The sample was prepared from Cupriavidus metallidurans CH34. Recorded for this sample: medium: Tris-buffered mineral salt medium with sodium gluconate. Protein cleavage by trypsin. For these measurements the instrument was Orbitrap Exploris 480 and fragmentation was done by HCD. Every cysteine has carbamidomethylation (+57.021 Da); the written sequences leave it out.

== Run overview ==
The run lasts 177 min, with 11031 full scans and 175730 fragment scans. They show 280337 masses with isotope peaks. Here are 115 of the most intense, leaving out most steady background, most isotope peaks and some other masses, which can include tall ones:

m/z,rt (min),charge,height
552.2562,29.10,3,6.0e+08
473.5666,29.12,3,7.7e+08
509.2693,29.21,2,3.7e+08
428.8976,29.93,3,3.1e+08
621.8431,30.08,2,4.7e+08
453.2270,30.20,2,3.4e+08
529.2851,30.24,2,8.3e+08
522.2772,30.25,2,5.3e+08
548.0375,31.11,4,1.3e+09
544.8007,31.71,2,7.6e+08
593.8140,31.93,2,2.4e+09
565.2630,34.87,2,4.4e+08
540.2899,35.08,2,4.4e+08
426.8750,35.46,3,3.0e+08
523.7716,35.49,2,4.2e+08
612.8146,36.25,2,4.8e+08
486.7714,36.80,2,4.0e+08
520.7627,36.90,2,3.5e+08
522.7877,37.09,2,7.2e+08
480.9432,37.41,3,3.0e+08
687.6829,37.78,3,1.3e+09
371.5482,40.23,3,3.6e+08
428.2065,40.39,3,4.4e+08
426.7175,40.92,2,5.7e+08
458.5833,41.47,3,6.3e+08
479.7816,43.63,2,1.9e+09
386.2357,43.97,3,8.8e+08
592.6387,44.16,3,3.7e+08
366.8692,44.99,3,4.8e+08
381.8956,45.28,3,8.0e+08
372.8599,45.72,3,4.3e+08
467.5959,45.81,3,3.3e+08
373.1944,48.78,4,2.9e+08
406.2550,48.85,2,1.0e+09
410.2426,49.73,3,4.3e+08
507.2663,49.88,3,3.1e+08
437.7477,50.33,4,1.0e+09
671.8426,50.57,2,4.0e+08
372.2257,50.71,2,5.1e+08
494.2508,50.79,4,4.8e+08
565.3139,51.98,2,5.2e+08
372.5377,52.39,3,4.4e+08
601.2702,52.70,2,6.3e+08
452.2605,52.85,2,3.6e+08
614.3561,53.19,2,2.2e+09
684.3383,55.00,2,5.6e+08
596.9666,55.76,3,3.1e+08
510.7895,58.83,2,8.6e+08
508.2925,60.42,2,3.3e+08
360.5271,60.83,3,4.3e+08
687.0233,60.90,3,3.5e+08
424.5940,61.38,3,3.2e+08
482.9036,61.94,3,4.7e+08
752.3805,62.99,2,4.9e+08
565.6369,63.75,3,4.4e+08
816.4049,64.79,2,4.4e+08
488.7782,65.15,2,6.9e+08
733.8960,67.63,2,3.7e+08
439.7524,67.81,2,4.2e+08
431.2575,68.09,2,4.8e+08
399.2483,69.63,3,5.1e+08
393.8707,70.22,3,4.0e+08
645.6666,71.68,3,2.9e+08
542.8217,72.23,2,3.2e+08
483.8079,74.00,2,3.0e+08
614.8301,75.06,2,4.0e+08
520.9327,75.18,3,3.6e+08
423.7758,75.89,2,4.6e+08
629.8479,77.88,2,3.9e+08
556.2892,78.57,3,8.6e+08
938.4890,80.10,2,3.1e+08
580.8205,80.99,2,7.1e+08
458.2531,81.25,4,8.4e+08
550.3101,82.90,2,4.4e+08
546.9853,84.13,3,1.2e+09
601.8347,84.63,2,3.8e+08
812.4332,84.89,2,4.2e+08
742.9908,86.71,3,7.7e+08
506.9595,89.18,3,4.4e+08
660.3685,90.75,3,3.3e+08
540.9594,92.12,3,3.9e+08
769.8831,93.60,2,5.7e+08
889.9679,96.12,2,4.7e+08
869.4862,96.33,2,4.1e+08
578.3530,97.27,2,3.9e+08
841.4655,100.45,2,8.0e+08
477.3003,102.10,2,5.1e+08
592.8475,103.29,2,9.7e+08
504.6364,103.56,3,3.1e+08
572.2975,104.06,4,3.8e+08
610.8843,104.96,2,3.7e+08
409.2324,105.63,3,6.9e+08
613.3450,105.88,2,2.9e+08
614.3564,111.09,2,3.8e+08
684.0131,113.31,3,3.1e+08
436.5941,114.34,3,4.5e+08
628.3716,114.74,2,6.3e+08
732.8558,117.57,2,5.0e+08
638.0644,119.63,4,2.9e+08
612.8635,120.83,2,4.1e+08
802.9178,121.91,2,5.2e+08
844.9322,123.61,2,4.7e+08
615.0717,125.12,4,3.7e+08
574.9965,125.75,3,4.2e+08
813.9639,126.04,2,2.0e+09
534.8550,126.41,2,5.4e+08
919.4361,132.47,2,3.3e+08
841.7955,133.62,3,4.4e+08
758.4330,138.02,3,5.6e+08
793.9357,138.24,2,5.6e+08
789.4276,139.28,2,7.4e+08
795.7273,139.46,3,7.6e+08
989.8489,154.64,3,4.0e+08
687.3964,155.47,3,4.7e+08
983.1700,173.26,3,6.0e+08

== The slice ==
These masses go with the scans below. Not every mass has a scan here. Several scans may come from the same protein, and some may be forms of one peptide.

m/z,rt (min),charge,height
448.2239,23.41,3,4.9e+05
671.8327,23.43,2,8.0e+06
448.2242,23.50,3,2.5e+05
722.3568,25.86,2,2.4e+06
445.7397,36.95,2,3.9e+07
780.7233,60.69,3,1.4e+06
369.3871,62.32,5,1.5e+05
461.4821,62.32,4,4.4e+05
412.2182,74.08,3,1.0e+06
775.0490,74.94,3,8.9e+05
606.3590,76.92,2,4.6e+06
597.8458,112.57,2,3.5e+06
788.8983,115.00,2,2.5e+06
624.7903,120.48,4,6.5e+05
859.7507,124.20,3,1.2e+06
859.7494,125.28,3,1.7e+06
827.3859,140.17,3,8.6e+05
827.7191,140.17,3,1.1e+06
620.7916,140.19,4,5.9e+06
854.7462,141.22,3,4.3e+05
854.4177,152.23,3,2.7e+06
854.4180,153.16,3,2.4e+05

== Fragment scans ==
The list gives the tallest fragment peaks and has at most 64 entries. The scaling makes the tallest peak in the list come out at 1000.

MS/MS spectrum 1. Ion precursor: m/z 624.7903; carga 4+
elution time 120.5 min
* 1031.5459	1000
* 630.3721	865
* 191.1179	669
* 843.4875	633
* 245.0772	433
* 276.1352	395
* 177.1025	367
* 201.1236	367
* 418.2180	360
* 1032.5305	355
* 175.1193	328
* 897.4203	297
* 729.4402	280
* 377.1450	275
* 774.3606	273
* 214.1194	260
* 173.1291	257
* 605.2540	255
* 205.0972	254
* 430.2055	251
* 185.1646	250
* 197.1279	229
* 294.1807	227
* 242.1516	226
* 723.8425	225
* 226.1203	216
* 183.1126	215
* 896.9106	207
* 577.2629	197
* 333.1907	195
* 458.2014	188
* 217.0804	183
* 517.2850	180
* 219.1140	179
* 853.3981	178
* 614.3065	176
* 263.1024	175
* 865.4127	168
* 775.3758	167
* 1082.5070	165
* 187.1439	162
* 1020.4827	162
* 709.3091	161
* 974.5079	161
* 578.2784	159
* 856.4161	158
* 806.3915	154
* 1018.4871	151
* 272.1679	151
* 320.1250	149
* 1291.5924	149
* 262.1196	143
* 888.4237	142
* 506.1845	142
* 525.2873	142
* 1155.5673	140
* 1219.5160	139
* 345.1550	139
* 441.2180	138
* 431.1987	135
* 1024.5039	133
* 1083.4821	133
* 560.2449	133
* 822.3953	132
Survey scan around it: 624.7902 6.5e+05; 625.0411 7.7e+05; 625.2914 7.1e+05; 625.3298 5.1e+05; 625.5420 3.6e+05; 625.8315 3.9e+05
Ions assigned: 214.1194 b3+; 294.1807 y2+; 441.2180 y3+; 458.2014 b5-H2O+; 577.2629 a6+; 605.2540 b6+; 709.3091 y5+; 723.8425 y12++; 774.3606 y13++; 853.3981 y15++; 896.9106 y16++; 897.4203 y16++ 13C; 1018.4871 y8-CH4SO+
Candidate: VGGFDEVSGTTGVAHMLEHMM[Oxidation]FK
ID confidence: 70%
Close rivals: VGGFDEVSGTTGVAHMLEHM[Oxidation]MFK (15%)
From: Peptidase M16-like protein (Zn-dependent peptidase) (Rmet_0282, Q1LRQ8)
Another precursor seems to contribute: AFGMNVLVWGR [z=2] - 175.1193 y1+; 219.1140 b2+; 276.1352 b3+; 418.2180 y3+; 517.2850 y4+; 630.3721 y5+; 729.4402 y6+; 843.4875 y7+; 1031.5459 y9+

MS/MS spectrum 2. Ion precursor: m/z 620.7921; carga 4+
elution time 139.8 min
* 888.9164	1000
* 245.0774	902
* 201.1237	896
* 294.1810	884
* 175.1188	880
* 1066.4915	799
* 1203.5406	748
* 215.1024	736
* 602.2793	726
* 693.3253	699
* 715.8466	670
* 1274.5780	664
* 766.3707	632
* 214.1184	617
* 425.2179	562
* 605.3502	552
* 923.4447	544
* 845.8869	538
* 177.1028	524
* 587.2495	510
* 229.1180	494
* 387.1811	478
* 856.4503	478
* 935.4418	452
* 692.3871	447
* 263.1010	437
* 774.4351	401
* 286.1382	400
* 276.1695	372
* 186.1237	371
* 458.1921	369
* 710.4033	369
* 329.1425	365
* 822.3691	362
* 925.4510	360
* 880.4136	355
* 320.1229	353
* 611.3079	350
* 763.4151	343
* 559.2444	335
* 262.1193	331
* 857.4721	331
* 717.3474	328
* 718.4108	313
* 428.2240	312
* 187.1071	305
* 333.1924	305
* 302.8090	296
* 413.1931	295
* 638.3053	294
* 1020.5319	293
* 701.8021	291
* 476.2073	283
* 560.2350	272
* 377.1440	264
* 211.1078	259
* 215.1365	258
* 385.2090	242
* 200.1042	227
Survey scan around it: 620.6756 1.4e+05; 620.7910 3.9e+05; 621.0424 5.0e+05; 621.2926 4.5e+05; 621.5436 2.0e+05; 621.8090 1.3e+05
Ions assigned: 186.1237 a3+; 214.1184 b3+; 262.1193 int(GGF); 276.1695 y2-H2O+; 294.1810 y2+; 320.1229 int(GFD); 377.1440 int(GGFD); 425.2179 y3+; 476.2073 b5+; 587.2495 b6-H2O+; 602.2793 y9++; 693.3253 y5+; 715.8466 y12++; 766.3707 y13++; 822.3691 y6+; 880.4136 y16-NH3++; 888.9164 y16++; 935.4418 y7+; 1066.4915 y8+; 1203.5406 y9+; 1274.5780 y10+
Candidate: VGGFDEVSGTTGVAHMLEHMMFK
ID confidence: 99%
From: Peptidase M16-like protein (Zn-dependent peptidase) (Rmet_0282, Q1LRQ8)

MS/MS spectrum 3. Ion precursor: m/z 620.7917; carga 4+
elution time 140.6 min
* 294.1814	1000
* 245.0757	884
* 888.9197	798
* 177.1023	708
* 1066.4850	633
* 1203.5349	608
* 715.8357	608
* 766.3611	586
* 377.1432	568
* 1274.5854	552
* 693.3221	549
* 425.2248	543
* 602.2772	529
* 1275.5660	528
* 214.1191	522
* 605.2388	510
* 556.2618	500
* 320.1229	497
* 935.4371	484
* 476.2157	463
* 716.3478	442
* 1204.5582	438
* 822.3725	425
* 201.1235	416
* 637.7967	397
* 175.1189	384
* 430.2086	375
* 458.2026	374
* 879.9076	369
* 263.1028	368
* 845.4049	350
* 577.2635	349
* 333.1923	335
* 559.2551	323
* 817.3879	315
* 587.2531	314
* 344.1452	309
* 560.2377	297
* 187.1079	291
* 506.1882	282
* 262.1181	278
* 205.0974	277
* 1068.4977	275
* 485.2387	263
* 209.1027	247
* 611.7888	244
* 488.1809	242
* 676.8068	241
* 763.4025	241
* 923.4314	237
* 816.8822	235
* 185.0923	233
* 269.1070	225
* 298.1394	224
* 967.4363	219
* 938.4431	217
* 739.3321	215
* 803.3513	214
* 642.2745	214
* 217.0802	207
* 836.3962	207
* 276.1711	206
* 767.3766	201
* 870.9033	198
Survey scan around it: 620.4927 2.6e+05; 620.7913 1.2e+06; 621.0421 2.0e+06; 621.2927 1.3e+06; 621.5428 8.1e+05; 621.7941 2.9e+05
The same precursor as scan 2. Recurring here: that scan's y7+, y8+, y9+, y9++, y10+, y12++, y13++ and y16++.
Ions assigned: 177.1023 int(GF-CO); 187.1079 int(VS); 205.0974 int(GF); 209.1027 int(AH); 214.1191 b3+; 217.0802 int(DE-CO); 245.0757 int(DE); 262.1181 int(GGF); 263.1028 int(FD); 269.1070 int(HM); 276.1711 y2-H2O+; 294.1814 y2+; 320.1229 int(GFD); 344.1452 int(DEV); 377.1432 int(GGFD); 425.2248 y3+; 458.2026 b5-H2O+; 476.2157 b5+; 556.2618 y4+; 587.2531 b6-H2O+; 602.2772 y9++; 637.7967 y10++; 693.3221 y5+; 715.8357 y12++; 766.3611 y13++; 816.8822 y14++; 817.3879 y14++ 13C; 822.3725 y6+; 836.3962 y15-H2O++; 845.4049 y15++; 879.9076 y16-H2O++; 888.9197 y16++; 935.4371 y7+; 938.4431 y17++; 1066.4850 y8+; 1203.5349 y9+; 1274.5854 y10+
Candidate: VGGFDEVSGTTGVAHMLEHMMFK
ID confidence: 99%
From: Peptidase M16-like protein (Zn-dependent peptidase) (Rmet_0282, Q1LRQ8)

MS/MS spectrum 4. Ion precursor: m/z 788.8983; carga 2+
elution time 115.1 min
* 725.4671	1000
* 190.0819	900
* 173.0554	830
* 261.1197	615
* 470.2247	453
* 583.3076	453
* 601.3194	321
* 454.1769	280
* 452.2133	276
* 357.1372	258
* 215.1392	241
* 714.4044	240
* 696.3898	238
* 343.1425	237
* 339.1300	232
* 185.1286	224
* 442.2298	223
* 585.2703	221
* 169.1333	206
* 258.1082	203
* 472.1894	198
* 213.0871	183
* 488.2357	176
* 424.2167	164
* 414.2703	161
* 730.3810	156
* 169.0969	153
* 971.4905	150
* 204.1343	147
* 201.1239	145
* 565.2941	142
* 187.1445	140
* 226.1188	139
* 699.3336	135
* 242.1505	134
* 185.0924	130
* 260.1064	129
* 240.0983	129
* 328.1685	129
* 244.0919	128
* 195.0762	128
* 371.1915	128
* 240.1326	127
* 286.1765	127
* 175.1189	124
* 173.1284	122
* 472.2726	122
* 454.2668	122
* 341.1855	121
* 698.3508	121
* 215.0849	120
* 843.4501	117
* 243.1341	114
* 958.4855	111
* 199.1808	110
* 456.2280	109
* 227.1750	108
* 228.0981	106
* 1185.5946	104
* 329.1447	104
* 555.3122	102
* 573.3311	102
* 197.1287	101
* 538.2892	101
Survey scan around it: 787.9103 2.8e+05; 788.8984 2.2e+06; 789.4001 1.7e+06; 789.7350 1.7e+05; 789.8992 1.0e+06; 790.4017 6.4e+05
Ions assigned: 173.0554 y2-NH3+; 190.0819 y2+; 213.0871 b2-H2O+; 242.1505 int(IAG); 244.0919 y3-NH3+; 261.1197 y3+; 286.1765 int(TIA); 357.1372 b4-H2O+; 371.1915 int(IEQ); 470.2247 b5-H2O+; 488.2357 b5+; 583.3076 b6-H2O+; 601.3194 b6+; 696.3898 b7-H2O+; 714.4044 b7+; 843.4501 b8+
Candidate: ETGSILIEQMTIAGN
ID confidence: 99%
From: Peptidase required for the maturation and secretion of the antibiotic peptide MccB17 (pmbA, Q1LK79)

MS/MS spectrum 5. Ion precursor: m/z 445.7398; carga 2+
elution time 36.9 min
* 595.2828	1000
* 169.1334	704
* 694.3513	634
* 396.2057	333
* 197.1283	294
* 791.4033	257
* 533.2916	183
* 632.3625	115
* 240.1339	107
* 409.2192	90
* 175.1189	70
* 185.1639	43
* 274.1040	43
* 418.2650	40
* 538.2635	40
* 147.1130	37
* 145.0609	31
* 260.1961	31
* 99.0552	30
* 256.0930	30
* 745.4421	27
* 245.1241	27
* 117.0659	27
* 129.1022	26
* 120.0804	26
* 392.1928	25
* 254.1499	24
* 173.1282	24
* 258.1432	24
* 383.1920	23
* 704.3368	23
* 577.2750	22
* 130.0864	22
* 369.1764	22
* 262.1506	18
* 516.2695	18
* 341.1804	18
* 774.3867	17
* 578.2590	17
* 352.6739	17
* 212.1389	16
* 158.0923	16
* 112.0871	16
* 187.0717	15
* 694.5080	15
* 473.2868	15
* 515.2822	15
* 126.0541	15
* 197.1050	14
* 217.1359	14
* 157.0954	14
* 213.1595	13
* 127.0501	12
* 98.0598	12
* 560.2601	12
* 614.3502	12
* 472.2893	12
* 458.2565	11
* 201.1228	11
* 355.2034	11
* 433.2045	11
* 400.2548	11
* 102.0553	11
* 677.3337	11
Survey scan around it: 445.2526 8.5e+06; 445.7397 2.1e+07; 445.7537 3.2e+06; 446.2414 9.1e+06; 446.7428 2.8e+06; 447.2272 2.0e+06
Ions assigned: 102.0553 imm(E); 112.0871 imm(R-NH3); 120.0804 imm(F); 129.1022 int(VG-CO); 157.0954 int(VG); 158.0923 y1-NH3+; 169.1334 a2+; 175.1189 y1+; 187.0717 int(GE); 197.1283 b2+; 245.1241 y2-NH3+; 254.1499 int(PVG); 262.1506 y2+; 383.1920 int(PVGE); 392.1928 y3-NH3+; 396.2057 y7++; 409.2192 y3+; 433.2045 int(VGEF); 538.2635 y4+; 577.2750 y5-H2O+; 578.2590 y5-NH3+; 595.2828 y5+; 694.3513 y6+; 791.4033 y7+
Candidate: VPVGEFSR
ID confidence: 99%
From: Peptidase M16-like protein (Zn-dependent peptidase) (Rmet_0282, Q1LRQ8)

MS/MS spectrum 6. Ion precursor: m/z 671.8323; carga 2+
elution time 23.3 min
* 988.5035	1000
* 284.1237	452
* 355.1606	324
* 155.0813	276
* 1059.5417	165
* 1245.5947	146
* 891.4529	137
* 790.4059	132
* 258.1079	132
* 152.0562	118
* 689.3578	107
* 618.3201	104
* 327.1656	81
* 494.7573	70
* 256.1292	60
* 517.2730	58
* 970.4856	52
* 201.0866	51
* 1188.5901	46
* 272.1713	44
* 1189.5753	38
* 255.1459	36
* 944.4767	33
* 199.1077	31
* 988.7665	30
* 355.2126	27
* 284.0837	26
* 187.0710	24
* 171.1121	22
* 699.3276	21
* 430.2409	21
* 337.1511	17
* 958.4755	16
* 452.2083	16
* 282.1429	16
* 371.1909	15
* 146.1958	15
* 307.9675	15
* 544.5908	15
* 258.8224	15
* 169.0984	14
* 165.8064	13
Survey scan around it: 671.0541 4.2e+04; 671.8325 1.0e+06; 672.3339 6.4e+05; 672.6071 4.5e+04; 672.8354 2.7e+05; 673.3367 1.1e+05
Ions assigned: 155.0813 b2+; 169.0984 int(AP); 171.1121 int(PT-CO); 187.0710 int(GE); 199.1077 int(PT); 201.0866 int(EA); 255.1459 y2-NH3+; 256.1292 a3+; 258.1079 int(GEA); 272.1713 y2+; 284.1237 b3+; 327.1656 a4+; 337.1511 b4-H2O+; 355.1606 b4+; 371.1909 int(APTT); 430.2409 y4+; 494.7573 y10++; 517.2730 y5+; 618.3201 y6+; 689.3578 y7+; 790.4059 y8+; 891.4529 y9+; 970.4856 y10-H2O+; 988.5035 y10+; 1059.5417 y11+; 1188.5901 y12+; 1245.5947 y13+
Candidate: PGEAPTTATSASPR
ID confidence: 99%
From: Peptidase M16-like protein (Zn-dependent peptidase) (Rmet_0282, Q1LRQ8)

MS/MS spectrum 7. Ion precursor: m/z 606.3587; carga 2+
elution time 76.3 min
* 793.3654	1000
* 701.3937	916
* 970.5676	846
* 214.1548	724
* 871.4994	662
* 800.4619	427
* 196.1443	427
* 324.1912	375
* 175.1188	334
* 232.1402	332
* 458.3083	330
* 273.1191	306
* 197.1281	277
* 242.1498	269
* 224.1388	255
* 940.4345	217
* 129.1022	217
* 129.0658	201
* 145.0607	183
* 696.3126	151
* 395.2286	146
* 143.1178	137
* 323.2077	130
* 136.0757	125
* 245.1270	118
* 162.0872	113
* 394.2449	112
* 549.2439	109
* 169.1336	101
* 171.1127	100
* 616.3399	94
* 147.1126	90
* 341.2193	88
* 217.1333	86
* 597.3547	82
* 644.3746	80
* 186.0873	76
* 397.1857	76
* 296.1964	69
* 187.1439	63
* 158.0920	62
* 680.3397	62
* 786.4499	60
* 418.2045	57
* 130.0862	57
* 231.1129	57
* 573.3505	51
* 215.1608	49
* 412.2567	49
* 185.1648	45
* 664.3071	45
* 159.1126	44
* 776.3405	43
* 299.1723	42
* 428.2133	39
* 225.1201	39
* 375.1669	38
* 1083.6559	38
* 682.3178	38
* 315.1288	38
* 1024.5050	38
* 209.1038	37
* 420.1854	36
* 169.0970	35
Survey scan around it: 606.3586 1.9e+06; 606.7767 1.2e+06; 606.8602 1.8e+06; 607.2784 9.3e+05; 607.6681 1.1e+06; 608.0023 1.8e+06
Ions assigned: 129.0658 int(GA); 143.1178 int(VA-CO); 158.0920 y1-NH3+; 171.1127 int(VA); 175.1188 y1+; 214.1548 a2+; 215.1608 a2+ 13C; 224.1388 b2-H2O+; 225.1201 b2-NH3+; 242.1498 b2+; 299.1723 int(AVGA); 315.1288 int(GADA); 323.2077 b3-H2O+; 324.1912 b3-NH3+; 341.2193 b3+; 394.2449 b4-H2O+; 395.2286 b4-NH3+; 412.2567 b4+; 458.3083 y4+; 597.3547 precursor-H2O++; 644.3746 y6+; 701.3937 y7+; 800.4619 y8+; 871.4994 y9+; 970.5676 y10+; 1083.6559 y11+
Candidate: QIVAVGADALVR
ID confidence: 99%
From: Peptidase required for the maturation and secretion of the antibiotic peptide MccB17 (pmbA, Q1LK79)

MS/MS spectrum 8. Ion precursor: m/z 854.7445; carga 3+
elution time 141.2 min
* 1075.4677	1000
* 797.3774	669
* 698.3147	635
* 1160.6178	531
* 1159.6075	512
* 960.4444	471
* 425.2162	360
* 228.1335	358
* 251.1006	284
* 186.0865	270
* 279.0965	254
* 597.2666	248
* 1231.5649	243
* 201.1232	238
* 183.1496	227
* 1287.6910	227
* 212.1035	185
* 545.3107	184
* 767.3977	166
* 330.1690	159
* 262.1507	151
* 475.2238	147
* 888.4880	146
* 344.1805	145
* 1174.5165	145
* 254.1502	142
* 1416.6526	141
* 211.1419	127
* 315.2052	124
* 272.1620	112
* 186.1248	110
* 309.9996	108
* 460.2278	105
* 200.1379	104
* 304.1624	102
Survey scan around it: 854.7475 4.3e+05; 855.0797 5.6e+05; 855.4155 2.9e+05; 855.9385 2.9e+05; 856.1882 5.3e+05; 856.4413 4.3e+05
Ions assigned: 186.0865 int(GQ); 201.1232 int(VT); 254.1502 int(TGL-H2O); 262.1507 y2+; 272.1620 int(TGL); 279.0965 int(N[Deamidated]Y); 330.1690 int(VTE); 344.1805 int(TEL); 425.2162 y3+; 460.2278 b5+; 475.2238 int(TELM); 597.2666 y5+; 698.3147 y6+; 797.3774 y7+; 960.4444 y8+; 1075.4677 y9+; 1174.5165 y10+; 1231.5649 y11+; 1416.6526 y13+
Candidate: MGTGLLVTELMGQGVN[Deamidated]YVTGDYSR
ID confidence: 90%
From: Peptidase required for the maturation and secretion of the antibiotic peptide MccB17 (pmbA, Q1LK79)

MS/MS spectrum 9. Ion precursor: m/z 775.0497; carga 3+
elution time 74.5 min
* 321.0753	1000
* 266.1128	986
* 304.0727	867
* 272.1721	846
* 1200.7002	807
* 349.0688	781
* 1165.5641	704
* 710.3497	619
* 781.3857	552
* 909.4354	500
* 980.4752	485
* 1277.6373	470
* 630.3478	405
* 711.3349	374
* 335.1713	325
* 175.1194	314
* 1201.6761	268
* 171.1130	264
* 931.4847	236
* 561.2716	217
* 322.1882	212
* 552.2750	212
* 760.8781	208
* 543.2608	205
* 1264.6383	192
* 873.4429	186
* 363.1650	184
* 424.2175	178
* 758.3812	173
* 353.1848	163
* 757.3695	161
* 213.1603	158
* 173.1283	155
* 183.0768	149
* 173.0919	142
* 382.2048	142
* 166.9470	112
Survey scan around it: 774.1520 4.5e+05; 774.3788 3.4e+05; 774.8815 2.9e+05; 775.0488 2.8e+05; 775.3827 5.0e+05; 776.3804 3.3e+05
Ions assigned: 173.0919 int(TA); 175.1194 y1+; 266.1128 b3+; 322.1882 y2+; 335.1713 a4+; 363.1650 b4+; 424.2175 int(PPTQ); 543.2608 b6-H2O+; 552.2750 y4+; 561.2716 b6+; 710.3497 y6+; 760.8781 y15-NH3++; 781.3857 y7+; 873.4429 y17-NH3++; 909.4354 y8+; 980.4752 y9+; 1165.5641 y11+; 1264.6383 y12+
Candidate: [Gln->pyro-Glu]-QGPPPTQPTATVGQAQAGTTEFR
ID confidence: 99%
From: Peptidase M16-like protein (Zn-dependent peptidase) (Rmet_0282, Q1LRQ8)

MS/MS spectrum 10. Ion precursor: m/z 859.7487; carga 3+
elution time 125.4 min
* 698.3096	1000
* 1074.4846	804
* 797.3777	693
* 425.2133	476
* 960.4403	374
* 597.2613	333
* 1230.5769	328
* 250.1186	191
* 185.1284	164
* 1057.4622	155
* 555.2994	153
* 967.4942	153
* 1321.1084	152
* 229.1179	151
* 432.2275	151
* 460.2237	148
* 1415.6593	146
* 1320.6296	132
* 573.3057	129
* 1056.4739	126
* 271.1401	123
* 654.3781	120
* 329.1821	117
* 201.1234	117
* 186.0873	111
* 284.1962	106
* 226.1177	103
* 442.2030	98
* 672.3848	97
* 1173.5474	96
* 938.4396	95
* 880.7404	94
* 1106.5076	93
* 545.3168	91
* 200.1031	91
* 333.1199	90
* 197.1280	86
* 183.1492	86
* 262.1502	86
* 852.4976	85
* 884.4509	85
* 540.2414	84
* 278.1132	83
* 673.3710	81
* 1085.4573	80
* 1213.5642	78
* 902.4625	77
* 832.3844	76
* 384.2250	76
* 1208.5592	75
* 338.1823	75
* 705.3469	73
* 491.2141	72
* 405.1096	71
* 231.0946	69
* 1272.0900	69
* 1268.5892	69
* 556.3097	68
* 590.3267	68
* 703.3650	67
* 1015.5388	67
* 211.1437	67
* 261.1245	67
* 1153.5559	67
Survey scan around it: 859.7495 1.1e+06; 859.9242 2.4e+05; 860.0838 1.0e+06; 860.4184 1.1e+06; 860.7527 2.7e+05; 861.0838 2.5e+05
Against scan 8, the neutral mass is about 15.01 Da heavier. Shared peaks include that scan's b5+, y2+, y3+, y5+, y6+, y7+ and y8+.
Ions assigned: 186.0873 int(GQ); 201.1234 int(VT); 250.1186 int(NY-CO); 261.1245 int(LM[Oxidation]); 262.1502 y2+; 271.1401 int(GVN); 278.1132 int(NY); 284.1962 int(GLL); 329.1821 int(GTGL); 333.1199 int(M[Oxidation]GQ); 425.2133 y3+; 432.2275 a5+; 460.2237 b5+; 491.2141 int(TELM[Oxidation]); 540.2414 y4+; 555.2994 b6-H2O+; 573.3057 b6+; 597.2613 y5+; 698.3096 y6+; 797.3777 y7+; 884.4509 b9-H2O+; 902.4625 b9+; 960.4403 y8+; 1015.5388 b10+; 1056.4739 y9-H2O+; 1057.4622 y9-NH3+; 1074.4846 y9+; 1173.5474 y10+; 1230.5769 y11+; 1415.6593 y13+
Candidate: MGTGLLVTELM[Oxidation]GQGVNYVTGDYSR
ID confidence: 99%
From: Peptidase required for the maturation and secretion of the antibiotic peptide MccB17 (pmbA, Q1LK79)

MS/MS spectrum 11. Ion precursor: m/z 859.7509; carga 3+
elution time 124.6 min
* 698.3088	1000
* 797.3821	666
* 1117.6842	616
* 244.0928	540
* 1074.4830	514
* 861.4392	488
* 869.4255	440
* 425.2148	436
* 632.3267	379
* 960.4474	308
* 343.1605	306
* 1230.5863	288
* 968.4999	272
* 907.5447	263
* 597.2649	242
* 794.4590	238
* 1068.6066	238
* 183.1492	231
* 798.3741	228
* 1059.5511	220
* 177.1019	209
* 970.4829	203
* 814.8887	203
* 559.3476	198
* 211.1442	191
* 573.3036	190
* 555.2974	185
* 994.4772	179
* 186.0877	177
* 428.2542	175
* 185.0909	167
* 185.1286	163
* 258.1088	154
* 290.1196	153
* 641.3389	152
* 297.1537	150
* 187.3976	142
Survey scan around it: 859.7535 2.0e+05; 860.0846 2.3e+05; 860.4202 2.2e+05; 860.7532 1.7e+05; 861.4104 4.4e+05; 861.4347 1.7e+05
The same precursor as scan 10. Recurring here: scan 10's b6+, y3+, y5+, y6+, y7+, y8+, y9+ and y11+.
Ions assigned: 290.1196 b3+; 425.2148 y3+; 555.2974 b6-H2O+; 573.3036 b6+; 597.2649 y5+; 698.3088 y6+; 797.3821 y7+; 960.4474 y8+; 1074.4830 y9+; 1230.5863 y11+
Candidate: MGTGLLVTELM[Oxidation]GQGVNYVTGDYSR
ID confidence: 90%
From: Peptidase required for the maturation and secretion of the antibiotic peptide MccB17 (pmbA, Q1LK79)

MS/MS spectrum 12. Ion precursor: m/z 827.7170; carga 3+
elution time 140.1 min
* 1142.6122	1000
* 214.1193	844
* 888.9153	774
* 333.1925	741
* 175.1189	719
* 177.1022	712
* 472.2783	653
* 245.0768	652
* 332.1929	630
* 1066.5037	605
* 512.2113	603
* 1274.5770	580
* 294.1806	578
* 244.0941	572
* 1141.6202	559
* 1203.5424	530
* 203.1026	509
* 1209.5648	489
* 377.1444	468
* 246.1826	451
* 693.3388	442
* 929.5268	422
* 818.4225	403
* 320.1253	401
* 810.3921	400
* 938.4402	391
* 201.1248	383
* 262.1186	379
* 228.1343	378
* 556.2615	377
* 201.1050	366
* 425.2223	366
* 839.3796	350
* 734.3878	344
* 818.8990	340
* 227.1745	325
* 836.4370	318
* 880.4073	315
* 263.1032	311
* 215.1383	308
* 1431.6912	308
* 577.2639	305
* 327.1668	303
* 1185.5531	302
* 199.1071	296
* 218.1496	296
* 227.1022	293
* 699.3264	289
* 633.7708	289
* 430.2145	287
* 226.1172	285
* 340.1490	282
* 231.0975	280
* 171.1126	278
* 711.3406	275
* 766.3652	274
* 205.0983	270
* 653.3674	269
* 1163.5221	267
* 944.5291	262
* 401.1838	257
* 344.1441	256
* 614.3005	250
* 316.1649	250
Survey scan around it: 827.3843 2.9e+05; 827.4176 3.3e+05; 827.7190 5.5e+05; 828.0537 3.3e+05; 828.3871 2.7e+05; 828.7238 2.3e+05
Ions assigned: 214.1193 b3+; 228.1343 int(GVA); 262.1186 int(GGF); 294.1806 y2+; 320.1253 int(GFD); 344.1441 int(DEV); 377.1444 int(GGFD); 425.2223 y3+; 556.2615 y4+; 766.3652 y13++; 880.4073 y16-NH3++; 888.9153 y16++; 938.4402 y17++; 1066.5037 y8+; 1185.5531 y9-H2O+; 1203.5424 y9+; 1274.5770 y10+
Candidate: VGGFDEVSGTTGVAHMLEHMMFK selected as M+1
ID confidence: 90%
From: Peptidase M16-like protein (Zn-dependent peptidase) (Rmet_0282, Q1LRQ8)

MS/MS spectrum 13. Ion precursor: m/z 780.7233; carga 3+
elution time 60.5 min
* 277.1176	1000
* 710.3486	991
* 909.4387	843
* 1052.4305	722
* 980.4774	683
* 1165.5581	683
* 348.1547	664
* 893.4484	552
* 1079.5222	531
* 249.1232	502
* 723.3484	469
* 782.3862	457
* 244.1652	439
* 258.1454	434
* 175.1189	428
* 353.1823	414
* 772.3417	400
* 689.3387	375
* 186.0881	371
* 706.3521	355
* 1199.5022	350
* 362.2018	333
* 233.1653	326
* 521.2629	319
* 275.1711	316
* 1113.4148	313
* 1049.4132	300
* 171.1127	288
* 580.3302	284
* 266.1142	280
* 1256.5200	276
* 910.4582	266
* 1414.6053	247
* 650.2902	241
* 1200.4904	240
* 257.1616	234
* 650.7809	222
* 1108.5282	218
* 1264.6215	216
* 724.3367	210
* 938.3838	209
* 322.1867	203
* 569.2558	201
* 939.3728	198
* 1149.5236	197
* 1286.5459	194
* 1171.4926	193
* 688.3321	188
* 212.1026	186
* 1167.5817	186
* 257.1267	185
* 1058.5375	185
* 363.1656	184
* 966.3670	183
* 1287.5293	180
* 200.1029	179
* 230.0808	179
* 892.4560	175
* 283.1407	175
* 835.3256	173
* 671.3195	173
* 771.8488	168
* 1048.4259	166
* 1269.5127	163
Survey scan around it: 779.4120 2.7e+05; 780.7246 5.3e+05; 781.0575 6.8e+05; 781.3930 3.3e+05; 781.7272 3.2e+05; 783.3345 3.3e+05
Relative to scan 9, this peptide measures about 17.02 Da heavier. Shared peaks include that scan's y1+, y2+, y6+, y8+, y9+, y11+ and y12+. Shifted by that mass: that scan's b3+ to 283.1407.
Ions assigned: 175.1189 y1+; 186.0881 b2+; 258.1454 int(TVG); 266.1142 b3-NH3+; 283.1407 b3+; 322.1867 y2+; 363.1656 b4-NH3+; 688.3321 b7-H2O+; 706.3521 b7+; 710.3486 y6+; 909.4387 y8+; 980.4774 y9+; 1058.5375 b11-H2O+; 1108.5282 y10+; 1165.5581 y11+; 1264.6215 y12+
Candidate: QGPPPTQPTATVGQAQAGTTEFR
ID confidence: 99%
From: Peptidase M16-like protein (Zn-dependent peptidase) (Rmet_0282, Q1LRQ8)

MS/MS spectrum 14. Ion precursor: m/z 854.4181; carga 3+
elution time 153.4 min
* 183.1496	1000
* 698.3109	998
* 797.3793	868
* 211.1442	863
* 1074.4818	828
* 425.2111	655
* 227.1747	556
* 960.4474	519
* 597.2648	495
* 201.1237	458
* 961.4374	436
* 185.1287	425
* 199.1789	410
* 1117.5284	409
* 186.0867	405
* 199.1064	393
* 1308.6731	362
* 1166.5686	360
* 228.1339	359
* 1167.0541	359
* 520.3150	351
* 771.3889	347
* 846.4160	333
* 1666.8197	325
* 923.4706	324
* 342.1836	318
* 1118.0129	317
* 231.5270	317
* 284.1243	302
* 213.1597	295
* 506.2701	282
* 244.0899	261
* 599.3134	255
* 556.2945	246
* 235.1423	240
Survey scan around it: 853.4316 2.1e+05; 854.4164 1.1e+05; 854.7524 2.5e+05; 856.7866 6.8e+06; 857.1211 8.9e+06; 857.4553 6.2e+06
Compared with scan 8, the neutral mass is about 0.98 Da lighter. Recurring here: scan 8's y3+, y5+, y6+, y7+ and y8+. Moved by the same mass: that scan's y9+ to 1074.4818.
Ions assigned: 425.2111 y3+; 597.2648 y5+; 698.3109 y6+; 797.3793 y7+; 960.4474 y8+; 1074.4818 y9+
Candidate: MGTGLLVTELMGQGVNYVTGDYSR
ID confidence: 90%
From: Peptidase required for the maturation and secretion of the antibiotic peptide MccB17 (pmbA, Q1LK79)

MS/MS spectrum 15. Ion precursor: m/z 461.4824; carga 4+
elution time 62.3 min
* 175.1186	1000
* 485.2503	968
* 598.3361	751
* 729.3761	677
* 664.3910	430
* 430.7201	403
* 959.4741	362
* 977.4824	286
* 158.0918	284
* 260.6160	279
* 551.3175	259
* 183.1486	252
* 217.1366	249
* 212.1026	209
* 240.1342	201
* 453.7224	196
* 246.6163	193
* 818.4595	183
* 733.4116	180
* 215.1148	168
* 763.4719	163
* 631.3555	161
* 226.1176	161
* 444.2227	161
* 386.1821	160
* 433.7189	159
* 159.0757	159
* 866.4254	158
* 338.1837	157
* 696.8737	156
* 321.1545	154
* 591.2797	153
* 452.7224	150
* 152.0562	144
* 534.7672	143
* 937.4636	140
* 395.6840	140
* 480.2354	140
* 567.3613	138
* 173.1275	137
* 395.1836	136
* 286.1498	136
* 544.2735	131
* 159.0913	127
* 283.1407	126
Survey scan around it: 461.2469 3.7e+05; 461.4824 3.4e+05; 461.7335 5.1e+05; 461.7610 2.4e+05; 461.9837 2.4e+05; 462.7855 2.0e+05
Ions assigned: 158.0918 y1-NH3+; 175.1186 y1+; 260.6160 b4-H2O++; 321.1545 y2-NH3+; 338.1837 y2+; 395.1836 b7-H2O++; 395.6840 b7-NH3++; 433.7189 y6++; 453.7224 b8++; 480.2354 b9-H2O++; 485.2503 y3+; 598.3361 y4+; 729.3761 y5+; 866.4254 y6+; 937.4636 y7+; 959.4741 b9-H2O+; 977.4824 b9+
Candidate: EDHRAPTVAHMIFYR
ID confidence: 99%
From: Peptidase M16-like protein (Zn-dependent peptidase) (Rmet_0282, Q1LRQ8)

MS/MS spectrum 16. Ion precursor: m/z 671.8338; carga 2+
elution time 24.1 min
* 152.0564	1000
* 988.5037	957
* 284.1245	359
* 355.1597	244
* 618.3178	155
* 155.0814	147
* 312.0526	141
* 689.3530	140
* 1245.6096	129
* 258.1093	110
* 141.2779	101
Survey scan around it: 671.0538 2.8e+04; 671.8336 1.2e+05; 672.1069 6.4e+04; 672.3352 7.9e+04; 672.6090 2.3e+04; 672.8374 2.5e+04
Same precursor as scan 6. The peaks in common include that scan's b2+, b3+, b4+, y6+, y7+, y10+ and y13+.
Ions assigned: 155.0814 b2+; 258.1093 int(GEA); 284.1245 b3+; 355.1597 b4+; 618.3178 y6+; 689.3530 y7+; 988.5037 y10+; 1245.6096 y13+
Candidate: PGEAPTTATSASPR
ID confidence: 90%
From: Peptidase M16-like protein (Zn-dependent peptidase) (Rmet_0282, Q1LRQ8)

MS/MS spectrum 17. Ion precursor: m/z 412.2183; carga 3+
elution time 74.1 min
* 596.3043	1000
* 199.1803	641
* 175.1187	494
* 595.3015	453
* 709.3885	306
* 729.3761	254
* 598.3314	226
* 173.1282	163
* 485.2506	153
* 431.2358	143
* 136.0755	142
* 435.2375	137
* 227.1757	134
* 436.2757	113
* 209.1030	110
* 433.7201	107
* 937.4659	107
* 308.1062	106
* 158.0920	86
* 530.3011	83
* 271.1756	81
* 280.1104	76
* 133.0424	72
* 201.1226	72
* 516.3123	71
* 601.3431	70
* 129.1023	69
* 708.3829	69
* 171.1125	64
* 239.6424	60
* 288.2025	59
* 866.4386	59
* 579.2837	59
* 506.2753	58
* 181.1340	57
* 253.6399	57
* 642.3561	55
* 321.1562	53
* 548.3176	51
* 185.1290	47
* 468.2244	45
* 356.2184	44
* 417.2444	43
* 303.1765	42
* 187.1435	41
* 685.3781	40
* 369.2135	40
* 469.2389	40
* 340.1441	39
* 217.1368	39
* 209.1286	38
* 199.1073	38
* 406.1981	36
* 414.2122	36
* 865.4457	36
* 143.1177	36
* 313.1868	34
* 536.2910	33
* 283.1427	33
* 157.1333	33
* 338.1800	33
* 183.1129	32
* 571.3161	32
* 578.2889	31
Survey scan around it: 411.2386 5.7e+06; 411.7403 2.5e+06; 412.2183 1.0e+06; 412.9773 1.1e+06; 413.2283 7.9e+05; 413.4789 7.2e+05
Compared with scan 15, this peptide measures about 608.27 Da lighter. Shared peaks include scan 15's y1+, y2+, y3+, y4+, y5+, y6+, y6++ and y7+. Shifted by that mass: scan 15's b9+ to 369.2135 (b4+ here).
Ions assigned: 136.0755 imm(Y); 158.0920 y1-NH3+; 171.1125 a2+; 175.1187 y1+; 199.1073 b2+; 253.6399 b5++; 321.1562 y2-NH3+; 338.1800 y2+; 340.1441 int(AHM); 369.2135 b4+; 433.7201 y6++; 468.2244 y3-NH3+; 469.2389 y7++; 485.2506 y3+; 506.2753 b5+; 598.3314 y4+; 729.3761 y5+; 866.4386 y6+; 937.4659 y7+
Candidate: PTVAHMIFYR
ID confidence: 99%
From: Peptidase M16-like protein (Zn-dependent peptidase) (Rmet_0282, Q1LRQ8)

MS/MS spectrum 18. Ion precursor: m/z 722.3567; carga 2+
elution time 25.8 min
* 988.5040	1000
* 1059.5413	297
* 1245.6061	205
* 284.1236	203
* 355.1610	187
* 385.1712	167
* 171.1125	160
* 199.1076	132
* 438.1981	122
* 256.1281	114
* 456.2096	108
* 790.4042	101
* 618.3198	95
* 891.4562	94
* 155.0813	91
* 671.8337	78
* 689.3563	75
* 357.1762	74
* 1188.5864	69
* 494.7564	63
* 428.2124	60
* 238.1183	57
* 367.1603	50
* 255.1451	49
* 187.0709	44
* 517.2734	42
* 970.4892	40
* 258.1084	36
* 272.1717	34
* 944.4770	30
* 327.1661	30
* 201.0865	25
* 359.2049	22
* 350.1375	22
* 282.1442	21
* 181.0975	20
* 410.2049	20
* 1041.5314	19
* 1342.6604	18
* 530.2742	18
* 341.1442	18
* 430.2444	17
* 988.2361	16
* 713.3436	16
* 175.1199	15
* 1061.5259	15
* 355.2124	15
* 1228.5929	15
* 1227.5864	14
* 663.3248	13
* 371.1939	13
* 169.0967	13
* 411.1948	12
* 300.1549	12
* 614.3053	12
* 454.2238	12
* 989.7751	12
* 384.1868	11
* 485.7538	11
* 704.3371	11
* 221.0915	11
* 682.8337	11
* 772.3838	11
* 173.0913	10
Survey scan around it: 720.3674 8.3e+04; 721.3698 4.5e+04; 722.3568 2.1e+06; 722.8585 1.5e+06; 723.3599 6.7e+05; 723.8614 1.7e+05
Against scan 16, this peptide measures about 101.05 Da heavier. Recurring here: that scan's y6+, y7+, y10+ and y13+. Moved by the same mass: scan 16's b2+ to 256.1281 (b3+ here), b3+ to 385.1712 (b4+ here), b4+ to 456.2096 (b5+ here).
Ions assigned: 155.0813 int(PG); 169.0967 int(AP); 171.1125 a2+; 173.0913 int(TA); 175.1199 y1+; 181.0975 b2-H2O+; 187.0709 int(GE); 199.1076 b2+; 201.0865 int(EA); 238.1183 b3-H2O+; 255.1451 y2-NH3+; 256.1281 b3+; 258.1084 int(GEA); 272.1717 y2+; 282.1442 int(PTT-H2O); 284.1236 int(PGE); 300.1549 int(PTT); 355.1610 int(PGEA); 357.1762 a4+; 359.2049 y3+; 367.1603 b4-H2O+; 371.1939 int(APTT); 385.1712 b4+; 428.2124 a5+; 430.2444 y4+; 438.1981 b5-H2O+; 456.2096 b5+; 485.7538 y10-H2O++; 494.7564 y10++; 517.2734 y5+; 530.2742 y11++; 614.3053 y13-H2O++; 618.3198 y6+; 663.3248 y14-NH3++; 671.8337 y14++; 689.3563 y7+; 790.4042 y8+; 891.4562 y9+; 970.4892 y10-H2O+; 988.5040 y10+; 1041.5314 y11-H2O+; 1059.5413 y11+; 1188.5864 y12+; 1227.5864 y13-H2O+; 1228.5929 y13-H2O+ 13C; 1245.6061 y13+; 1342.6604 y14+
Candidate: TPGEAPTTATSASPR
ID confidence: 99%
From: Peptidase M16-like protein (Zn-dependent peptidase) (Rmet_0282, Q1LRQ8)

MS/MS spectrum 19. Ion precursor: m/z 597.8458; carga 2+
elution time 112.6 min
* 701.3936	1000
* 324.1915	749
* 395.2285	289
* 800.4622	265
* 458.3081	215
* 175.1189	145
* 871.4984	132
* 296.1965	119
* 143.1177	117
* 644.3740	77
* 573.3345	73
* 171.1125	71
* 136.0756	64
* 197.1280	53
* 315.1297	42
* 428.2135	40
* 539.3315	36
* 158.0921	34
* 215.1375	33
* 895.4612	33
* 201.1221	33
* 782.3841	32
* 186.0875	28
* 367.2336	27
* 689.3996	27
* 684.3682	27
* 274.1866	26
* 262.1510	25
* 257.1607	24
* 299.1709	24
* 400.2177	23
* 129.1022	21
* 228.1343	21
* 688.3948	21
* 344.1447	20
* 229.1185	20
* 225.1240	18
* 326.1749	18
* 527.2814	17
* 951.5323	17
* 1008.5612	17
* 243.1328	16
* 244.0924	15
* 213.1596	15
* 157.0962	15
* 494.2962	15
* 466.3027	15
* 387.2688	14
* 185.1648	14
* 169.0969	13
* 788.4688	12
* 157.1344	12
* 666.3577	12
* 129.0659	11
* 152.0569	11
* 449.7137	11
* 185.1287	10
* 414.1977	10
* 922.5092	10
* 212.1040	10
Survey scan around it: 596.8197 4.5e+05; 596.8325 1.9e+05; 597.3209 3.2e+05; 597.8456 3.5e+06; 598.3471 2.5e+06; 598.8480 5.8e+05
Relative to scan 7, the neutral mass is about 17.03 Da lighter. The peaks in common include scan 7's y1+, y4+, y6+, y7+, y8+ and y9+. Shifted by that mass: that scan's b2+ to 225.1240, b3+ to 324.1915, b4+ to 395.2285.
Ions assigned: 129.0659 int(GA); 129.1022 int(VG-CO); 143.1177 int(VA-CO); 157.0962 int(VG); 157.1344 int(AL-CO); 158.0921 y1-NH3+; 171.1125 int(VA); 175.1189 y1+; 185.1287 int(AL); 185.1648 int(IV-CO); 197.1280 a2+; 213.1596 int(IV); 225.1240 b2+; 228.1343 int(AVG); 244.0924 int(GAD); 257.1607 y2-NH3+; 274.1866 y2+; 296.1965 a3+; 299.1709 int(AVGA); 315.1297 int(GADA); 324.1915 b3+; 367.2336 a4+; 387.2688 y3+; 395.2285 b4+; 458.3081 y4+; 466.3027 a5+; 494.2962 b5+; 573.3345 y5+; 644.3740 y6+; 684.3682 y7-NH3+; 701.3936 y7+; 800.4622 y8+; 871.4984 y9+
Candidate: [Gln->pyro-Glu]-QIVAVGADALVR
ID confidence: 99%
From: Peptidase required for the maturation and secretion of the antibiotic peptide MccB17 (pmbA, Q1LK79)

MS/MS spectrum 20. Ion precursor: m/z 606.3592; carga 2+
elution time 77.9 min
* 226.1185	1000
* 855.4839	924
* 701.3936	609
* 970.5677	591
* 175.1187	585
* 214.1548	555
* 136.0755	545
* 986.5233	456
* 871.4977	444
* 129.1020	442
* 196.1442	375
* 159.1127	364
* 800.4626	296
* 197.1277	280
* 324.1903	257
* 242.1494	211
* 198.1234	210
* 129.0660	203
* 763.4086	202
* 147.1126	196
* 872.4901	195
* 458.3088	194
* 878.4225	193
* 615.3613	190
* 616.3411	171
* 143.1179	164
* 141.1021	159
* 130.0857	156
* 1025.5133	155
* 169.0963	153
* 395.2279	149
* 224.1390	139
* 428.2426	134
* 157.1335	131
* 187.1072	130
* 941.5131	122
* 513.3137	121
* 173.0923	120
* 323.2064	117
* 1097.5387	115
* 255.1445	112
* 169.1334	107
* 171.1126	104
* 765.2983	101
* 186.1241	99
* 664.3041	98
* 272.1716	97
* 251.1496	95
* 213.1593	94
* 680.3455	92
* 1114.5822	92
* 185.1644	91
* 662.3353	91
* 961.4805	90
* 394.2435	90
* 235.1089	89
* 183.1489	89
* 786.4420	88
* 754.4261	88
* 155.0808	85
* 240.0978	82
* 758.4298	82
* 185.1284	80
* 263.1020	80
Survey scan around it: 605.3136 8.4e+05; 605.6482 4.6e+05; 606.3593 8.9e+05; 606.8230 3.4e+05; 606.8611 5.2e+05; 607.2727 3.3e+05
The same precursor as scan 7, but 2 min later. The peaks in common include scan 7's b2+, y1+, y4+, y7+, y8+, y9+ and y10+.
Ions assigned: 175.1187 y1+; 214.1548 a2+; 224.1390 b2-H2O+; 242.1494 b2+; 323.2064 b3-H2O+; 324.1903 b3-NH3+; 394.2435 b4-H2O+; 395.2279 b4-NH3+; 458.3088 y4+; 701.3936 y7+; 800.4626 y8+; 871.4977 y9+; 970.5677 y10+
Candidate: QIVAVGADALVR
ID confidence: 99%
From: Peptidase required for the maturation and secretion of the antibiotic peptide MccB17 (pmbA, Q1LK79)

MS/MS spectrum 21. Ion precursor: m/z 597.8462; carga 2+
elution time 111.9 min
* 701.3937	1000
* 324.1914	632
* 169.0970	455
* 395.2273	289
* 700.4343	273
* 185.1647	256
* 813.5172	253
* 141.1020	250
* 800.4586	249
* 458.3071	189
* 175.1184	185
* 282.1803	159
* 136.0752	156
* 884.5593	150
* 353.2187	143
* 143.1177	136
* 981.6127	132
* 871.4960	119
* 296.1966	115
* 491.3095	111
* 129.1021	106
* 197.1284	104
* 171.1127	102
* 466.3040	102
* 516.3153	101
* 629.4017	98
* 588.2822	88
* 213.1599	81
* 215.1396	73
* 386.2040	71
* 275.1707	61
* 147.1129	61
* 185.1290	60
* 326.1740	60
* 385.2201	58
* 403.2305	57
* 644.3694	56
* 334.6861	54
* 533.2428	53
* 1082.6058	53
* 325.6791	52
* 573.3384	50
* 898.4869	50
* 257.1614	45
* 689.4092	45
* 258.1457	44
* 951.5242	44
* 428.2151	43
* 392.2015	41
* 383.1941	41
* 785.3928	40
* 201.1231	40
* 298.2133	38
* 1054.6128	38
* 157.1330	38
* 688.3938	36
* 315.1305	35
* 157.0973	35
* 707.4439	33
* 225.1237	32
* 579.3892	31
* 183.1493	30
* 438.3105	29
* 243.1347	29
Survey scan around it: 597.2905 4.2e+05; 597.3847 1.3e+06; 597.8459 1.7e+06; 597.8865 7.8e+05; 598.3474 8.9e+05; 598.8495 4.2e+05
Same precursor as scan 19. Recurring here: that scan's b4+, y1+, y4+, y5+, y6+, y7+, y8+ and y9+.
Ions assigned: 175.1184 y1+; 197.1284 a2+; 225.1237 b2+; 257.1614 y2-NH3+; 296.1966 a3+; 315.1305 int(GADA); 324.1914 b3+; 395.2273 b4+; 458.3071 y4+; 573.3384 y5+; 644.3694 y6+; 701.3937 y7+; 800.4586 y8+; 871.4960 y9+
Candidate: [Gln->pyro-Glu]-QIVAVGADALVR
ID confidence: 99%
From: Peptidase required for the maturation and secretion of the antibiotic peptide MccB17 (pmbA, Q1LK79)

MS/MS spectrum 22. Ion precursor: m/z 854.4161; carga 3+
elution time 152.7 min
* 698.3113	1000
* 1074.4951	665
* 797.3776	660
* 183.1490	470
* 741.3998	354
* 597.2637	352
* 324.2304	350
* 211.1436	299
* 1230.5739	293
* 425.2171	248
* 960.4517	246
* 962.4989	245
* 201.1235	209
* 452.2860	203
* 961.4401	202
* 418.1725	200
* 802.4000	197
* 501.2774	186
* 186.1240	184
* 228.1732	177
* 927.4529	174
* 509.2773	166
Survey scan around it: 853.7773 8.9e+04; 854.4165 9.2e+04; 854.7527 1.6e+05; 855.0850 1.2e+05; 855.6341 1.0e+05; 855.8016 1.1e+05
Same precursor as scan 14. The peaks in common include scan 14's y3+, y5+, y6+, y7+, y8+ and y9+.
Ions assigned: 201.1235 int(VT); 425.2171 y3+; 597.2637 y5+; 698.3113 y6+; 797.3776 y7+; 960.4517 y8+; 1074.4951 y9+; 1230.5739 y11+
Candidate: MGTGLLVTELMGQGVNYVTGDYSR
ID confidence: 90%
From: Peptidase required for the maturation and secretion of the antibiotic peptide MccB17 (pmbA, Q1LK79)

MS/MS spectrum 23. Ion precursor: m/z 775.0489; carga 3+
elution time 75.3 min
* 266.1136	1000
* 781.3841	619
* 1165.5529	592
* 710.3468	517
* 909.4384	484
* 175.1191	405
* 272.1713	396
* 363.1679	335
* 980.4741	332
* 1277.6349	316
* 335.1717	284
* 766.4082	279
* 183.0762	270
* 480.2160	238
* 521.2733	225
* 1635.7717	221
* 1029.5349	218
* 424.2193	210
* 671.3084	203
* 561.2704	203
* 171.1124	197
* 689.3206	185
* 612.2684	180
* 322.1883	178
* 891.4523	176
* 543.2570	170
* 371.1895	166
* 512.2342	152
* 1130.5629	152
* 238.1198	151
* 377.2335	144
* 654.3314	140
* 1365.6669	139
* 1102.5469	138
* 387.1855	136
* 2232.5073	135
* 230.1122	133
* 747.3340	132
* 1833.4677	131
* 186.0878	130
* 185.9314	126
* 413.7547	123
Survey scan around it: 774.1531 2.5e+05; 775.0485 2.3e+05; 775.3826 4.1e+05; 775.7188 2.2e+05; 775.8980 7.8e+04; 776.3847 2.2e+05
Same precursor as scan 9. Shared peaks include that scan's b6+, y1+, y2+, y6+, y7+, y8+, y9+ and y11+.
Ions assigned: 175.1191 y1+; 186.0878 int(GQ); 230.1122 int(TQ); 238.1198 a3+; 266.1136 b3+; 322.1883 y2+; 335.1717 a4+; 363.1679 b4+; 371.1895 int(PTAT); 424.2193 int(PPTQ); 521.2733 int(PPPTQ); 543.2570 b6-H2O+; 561.2704 b6+; 671.3084 b7-H2O+; 689.3206 b7+; 710.3468 y6+; 781.3841 y7+; 909.4384 y8+; 980.4741 y9+; 1029.5349 y20++; 1165.5529 y11+; 1365.6669 y13+
Candidate: [Gln->pyro-Glu]-QGPPPTQPTATVGQAQAGTTEFR
ID confidence: 99%
From: Peptidase M16-like protein (Zn-dependent peptidase) (Rmet_0282, Q1LRQ8)

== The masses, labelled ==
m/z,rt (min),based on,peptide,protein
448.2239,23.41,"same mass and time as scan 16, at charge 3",PGEAPTTATSASPR,Peptidase M16-like protein (Zn-dependent peptidase) (Q1LRQ8)
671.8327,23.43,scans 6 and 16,PGEAPTTATSASPR,Peptidase M16-like protein (Zn-dependent peptidase) (Q1LRQ8)
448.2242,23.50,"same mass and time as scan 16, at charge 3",PGEAPTTATSASPR,Peptidase M16-like protein (Zn-dependent peptidase) (Q1LRQ8)
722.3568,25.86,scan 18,TPGEAPTTATSASPR,Peptidase M16-like protein (Zn-dependent peptidase) (Q1LRQ8)
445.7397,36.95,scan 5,VPVGEFSR,Peptidase M16-like protein (Zn-dependent peptidase) (Q1LRQ8)
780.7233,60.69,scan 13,QGPPPTQPTATVGQAQAGTTEFR,Peptidase M16-like protein (Zn-dependent peptidase) (Q1LRQ8)
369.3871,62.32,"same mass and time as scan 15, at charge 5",EDHRAPTVAHMIFYR,Peptidase M16-like protein (Zn-dependent peptidase) (Q1LRQ8)
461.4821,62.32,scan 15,EDHRAPTVAHMIFYR,Peptidase M16-like protein (Zn-dependent peptidase) (Q1LRQ8)
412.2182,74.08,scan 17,PTVAHMIFYR,Peptidase M16-like protein (Zn-dependent peptidase) (Q1LRQ8)
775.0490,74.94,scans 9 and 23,[Gln->pyro-Glu]-QGPPPTQPTATVGQAQAGTTEFR,Peptidase M16-like protein (Zn-dependent peptidase) (Q1LRQ8)
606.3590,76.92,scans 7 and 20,QIVAVGADALVR,pmbA
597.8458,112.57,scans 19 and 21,[Gln->pyro-Glu]-QIVAVGADALVR,pmbA
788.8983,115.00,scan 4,ETGSILIEQMTIAGN,pmbA
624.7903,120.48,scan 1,VGGFDEVSGTTGVAHMLEHMM[Oxidation]FK (site uncertain),Peptidase M16-like protein (Zn-dependent peptidase) (Q1LRQ8)
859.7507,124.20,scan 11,MGTGLLVTELM[Oxidation]GQGVNYVTGDYSR,pmbA
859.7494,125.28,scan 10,MGTGLLVTELM[Oxidation]GQGVNYVTGDYSR,pmbA
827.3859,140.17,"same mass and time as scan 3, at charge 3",VGGFDEVSGTTGVAHMLEHMMFK,Peptidase M16-like protein (Zn-dependent peptidase) (Q1LRQ8)
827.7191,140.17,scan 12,VGGFDEVSGTTGVAHMLEHMMFK selected as M+1,Peptidase M16-like protein (Zn-dependent peptidase) (Q1LRQ8)
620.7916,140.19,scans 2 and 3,VGGFDEVSGTTGVAHMLEHMMFK,Peptidase M16-like protein (Zn-dependent peptidase) (Q1LRQ8)
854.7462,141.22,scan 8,MGTGLLVTELMGQGVN[Deamidated]YVTGDYSR,pmbA
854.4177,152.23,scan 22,MGTGLLVTELMGQGVNYVTGDYSR,pmbA
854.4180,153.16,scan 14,MGTGLLVTELMGQGVNYVTGDYSR,pmbA

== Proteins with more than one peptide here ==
- Scans 1, 2, 3, 5, 6, 9, 12, 13, 15, 16, 17, 18 and 23: 7 peptides of Peptidase M16-like protein (Zn-dependent peptidase) (Rmet_0282, Q1LRQ8). These scans cover residues 40-77, 88-125 and 130-137 of its 504 residues.
- Scans 4, 7, 8, 10, 11, 14, 19, 20, 21 and 22: 3 peptides of Peptidase required for the maturation and secretion of the antibiotic peptide MccB17 (pmbA, Q1LK79). These scans cover residues 372-395, 426-437 and 441-455 of its 455 residues.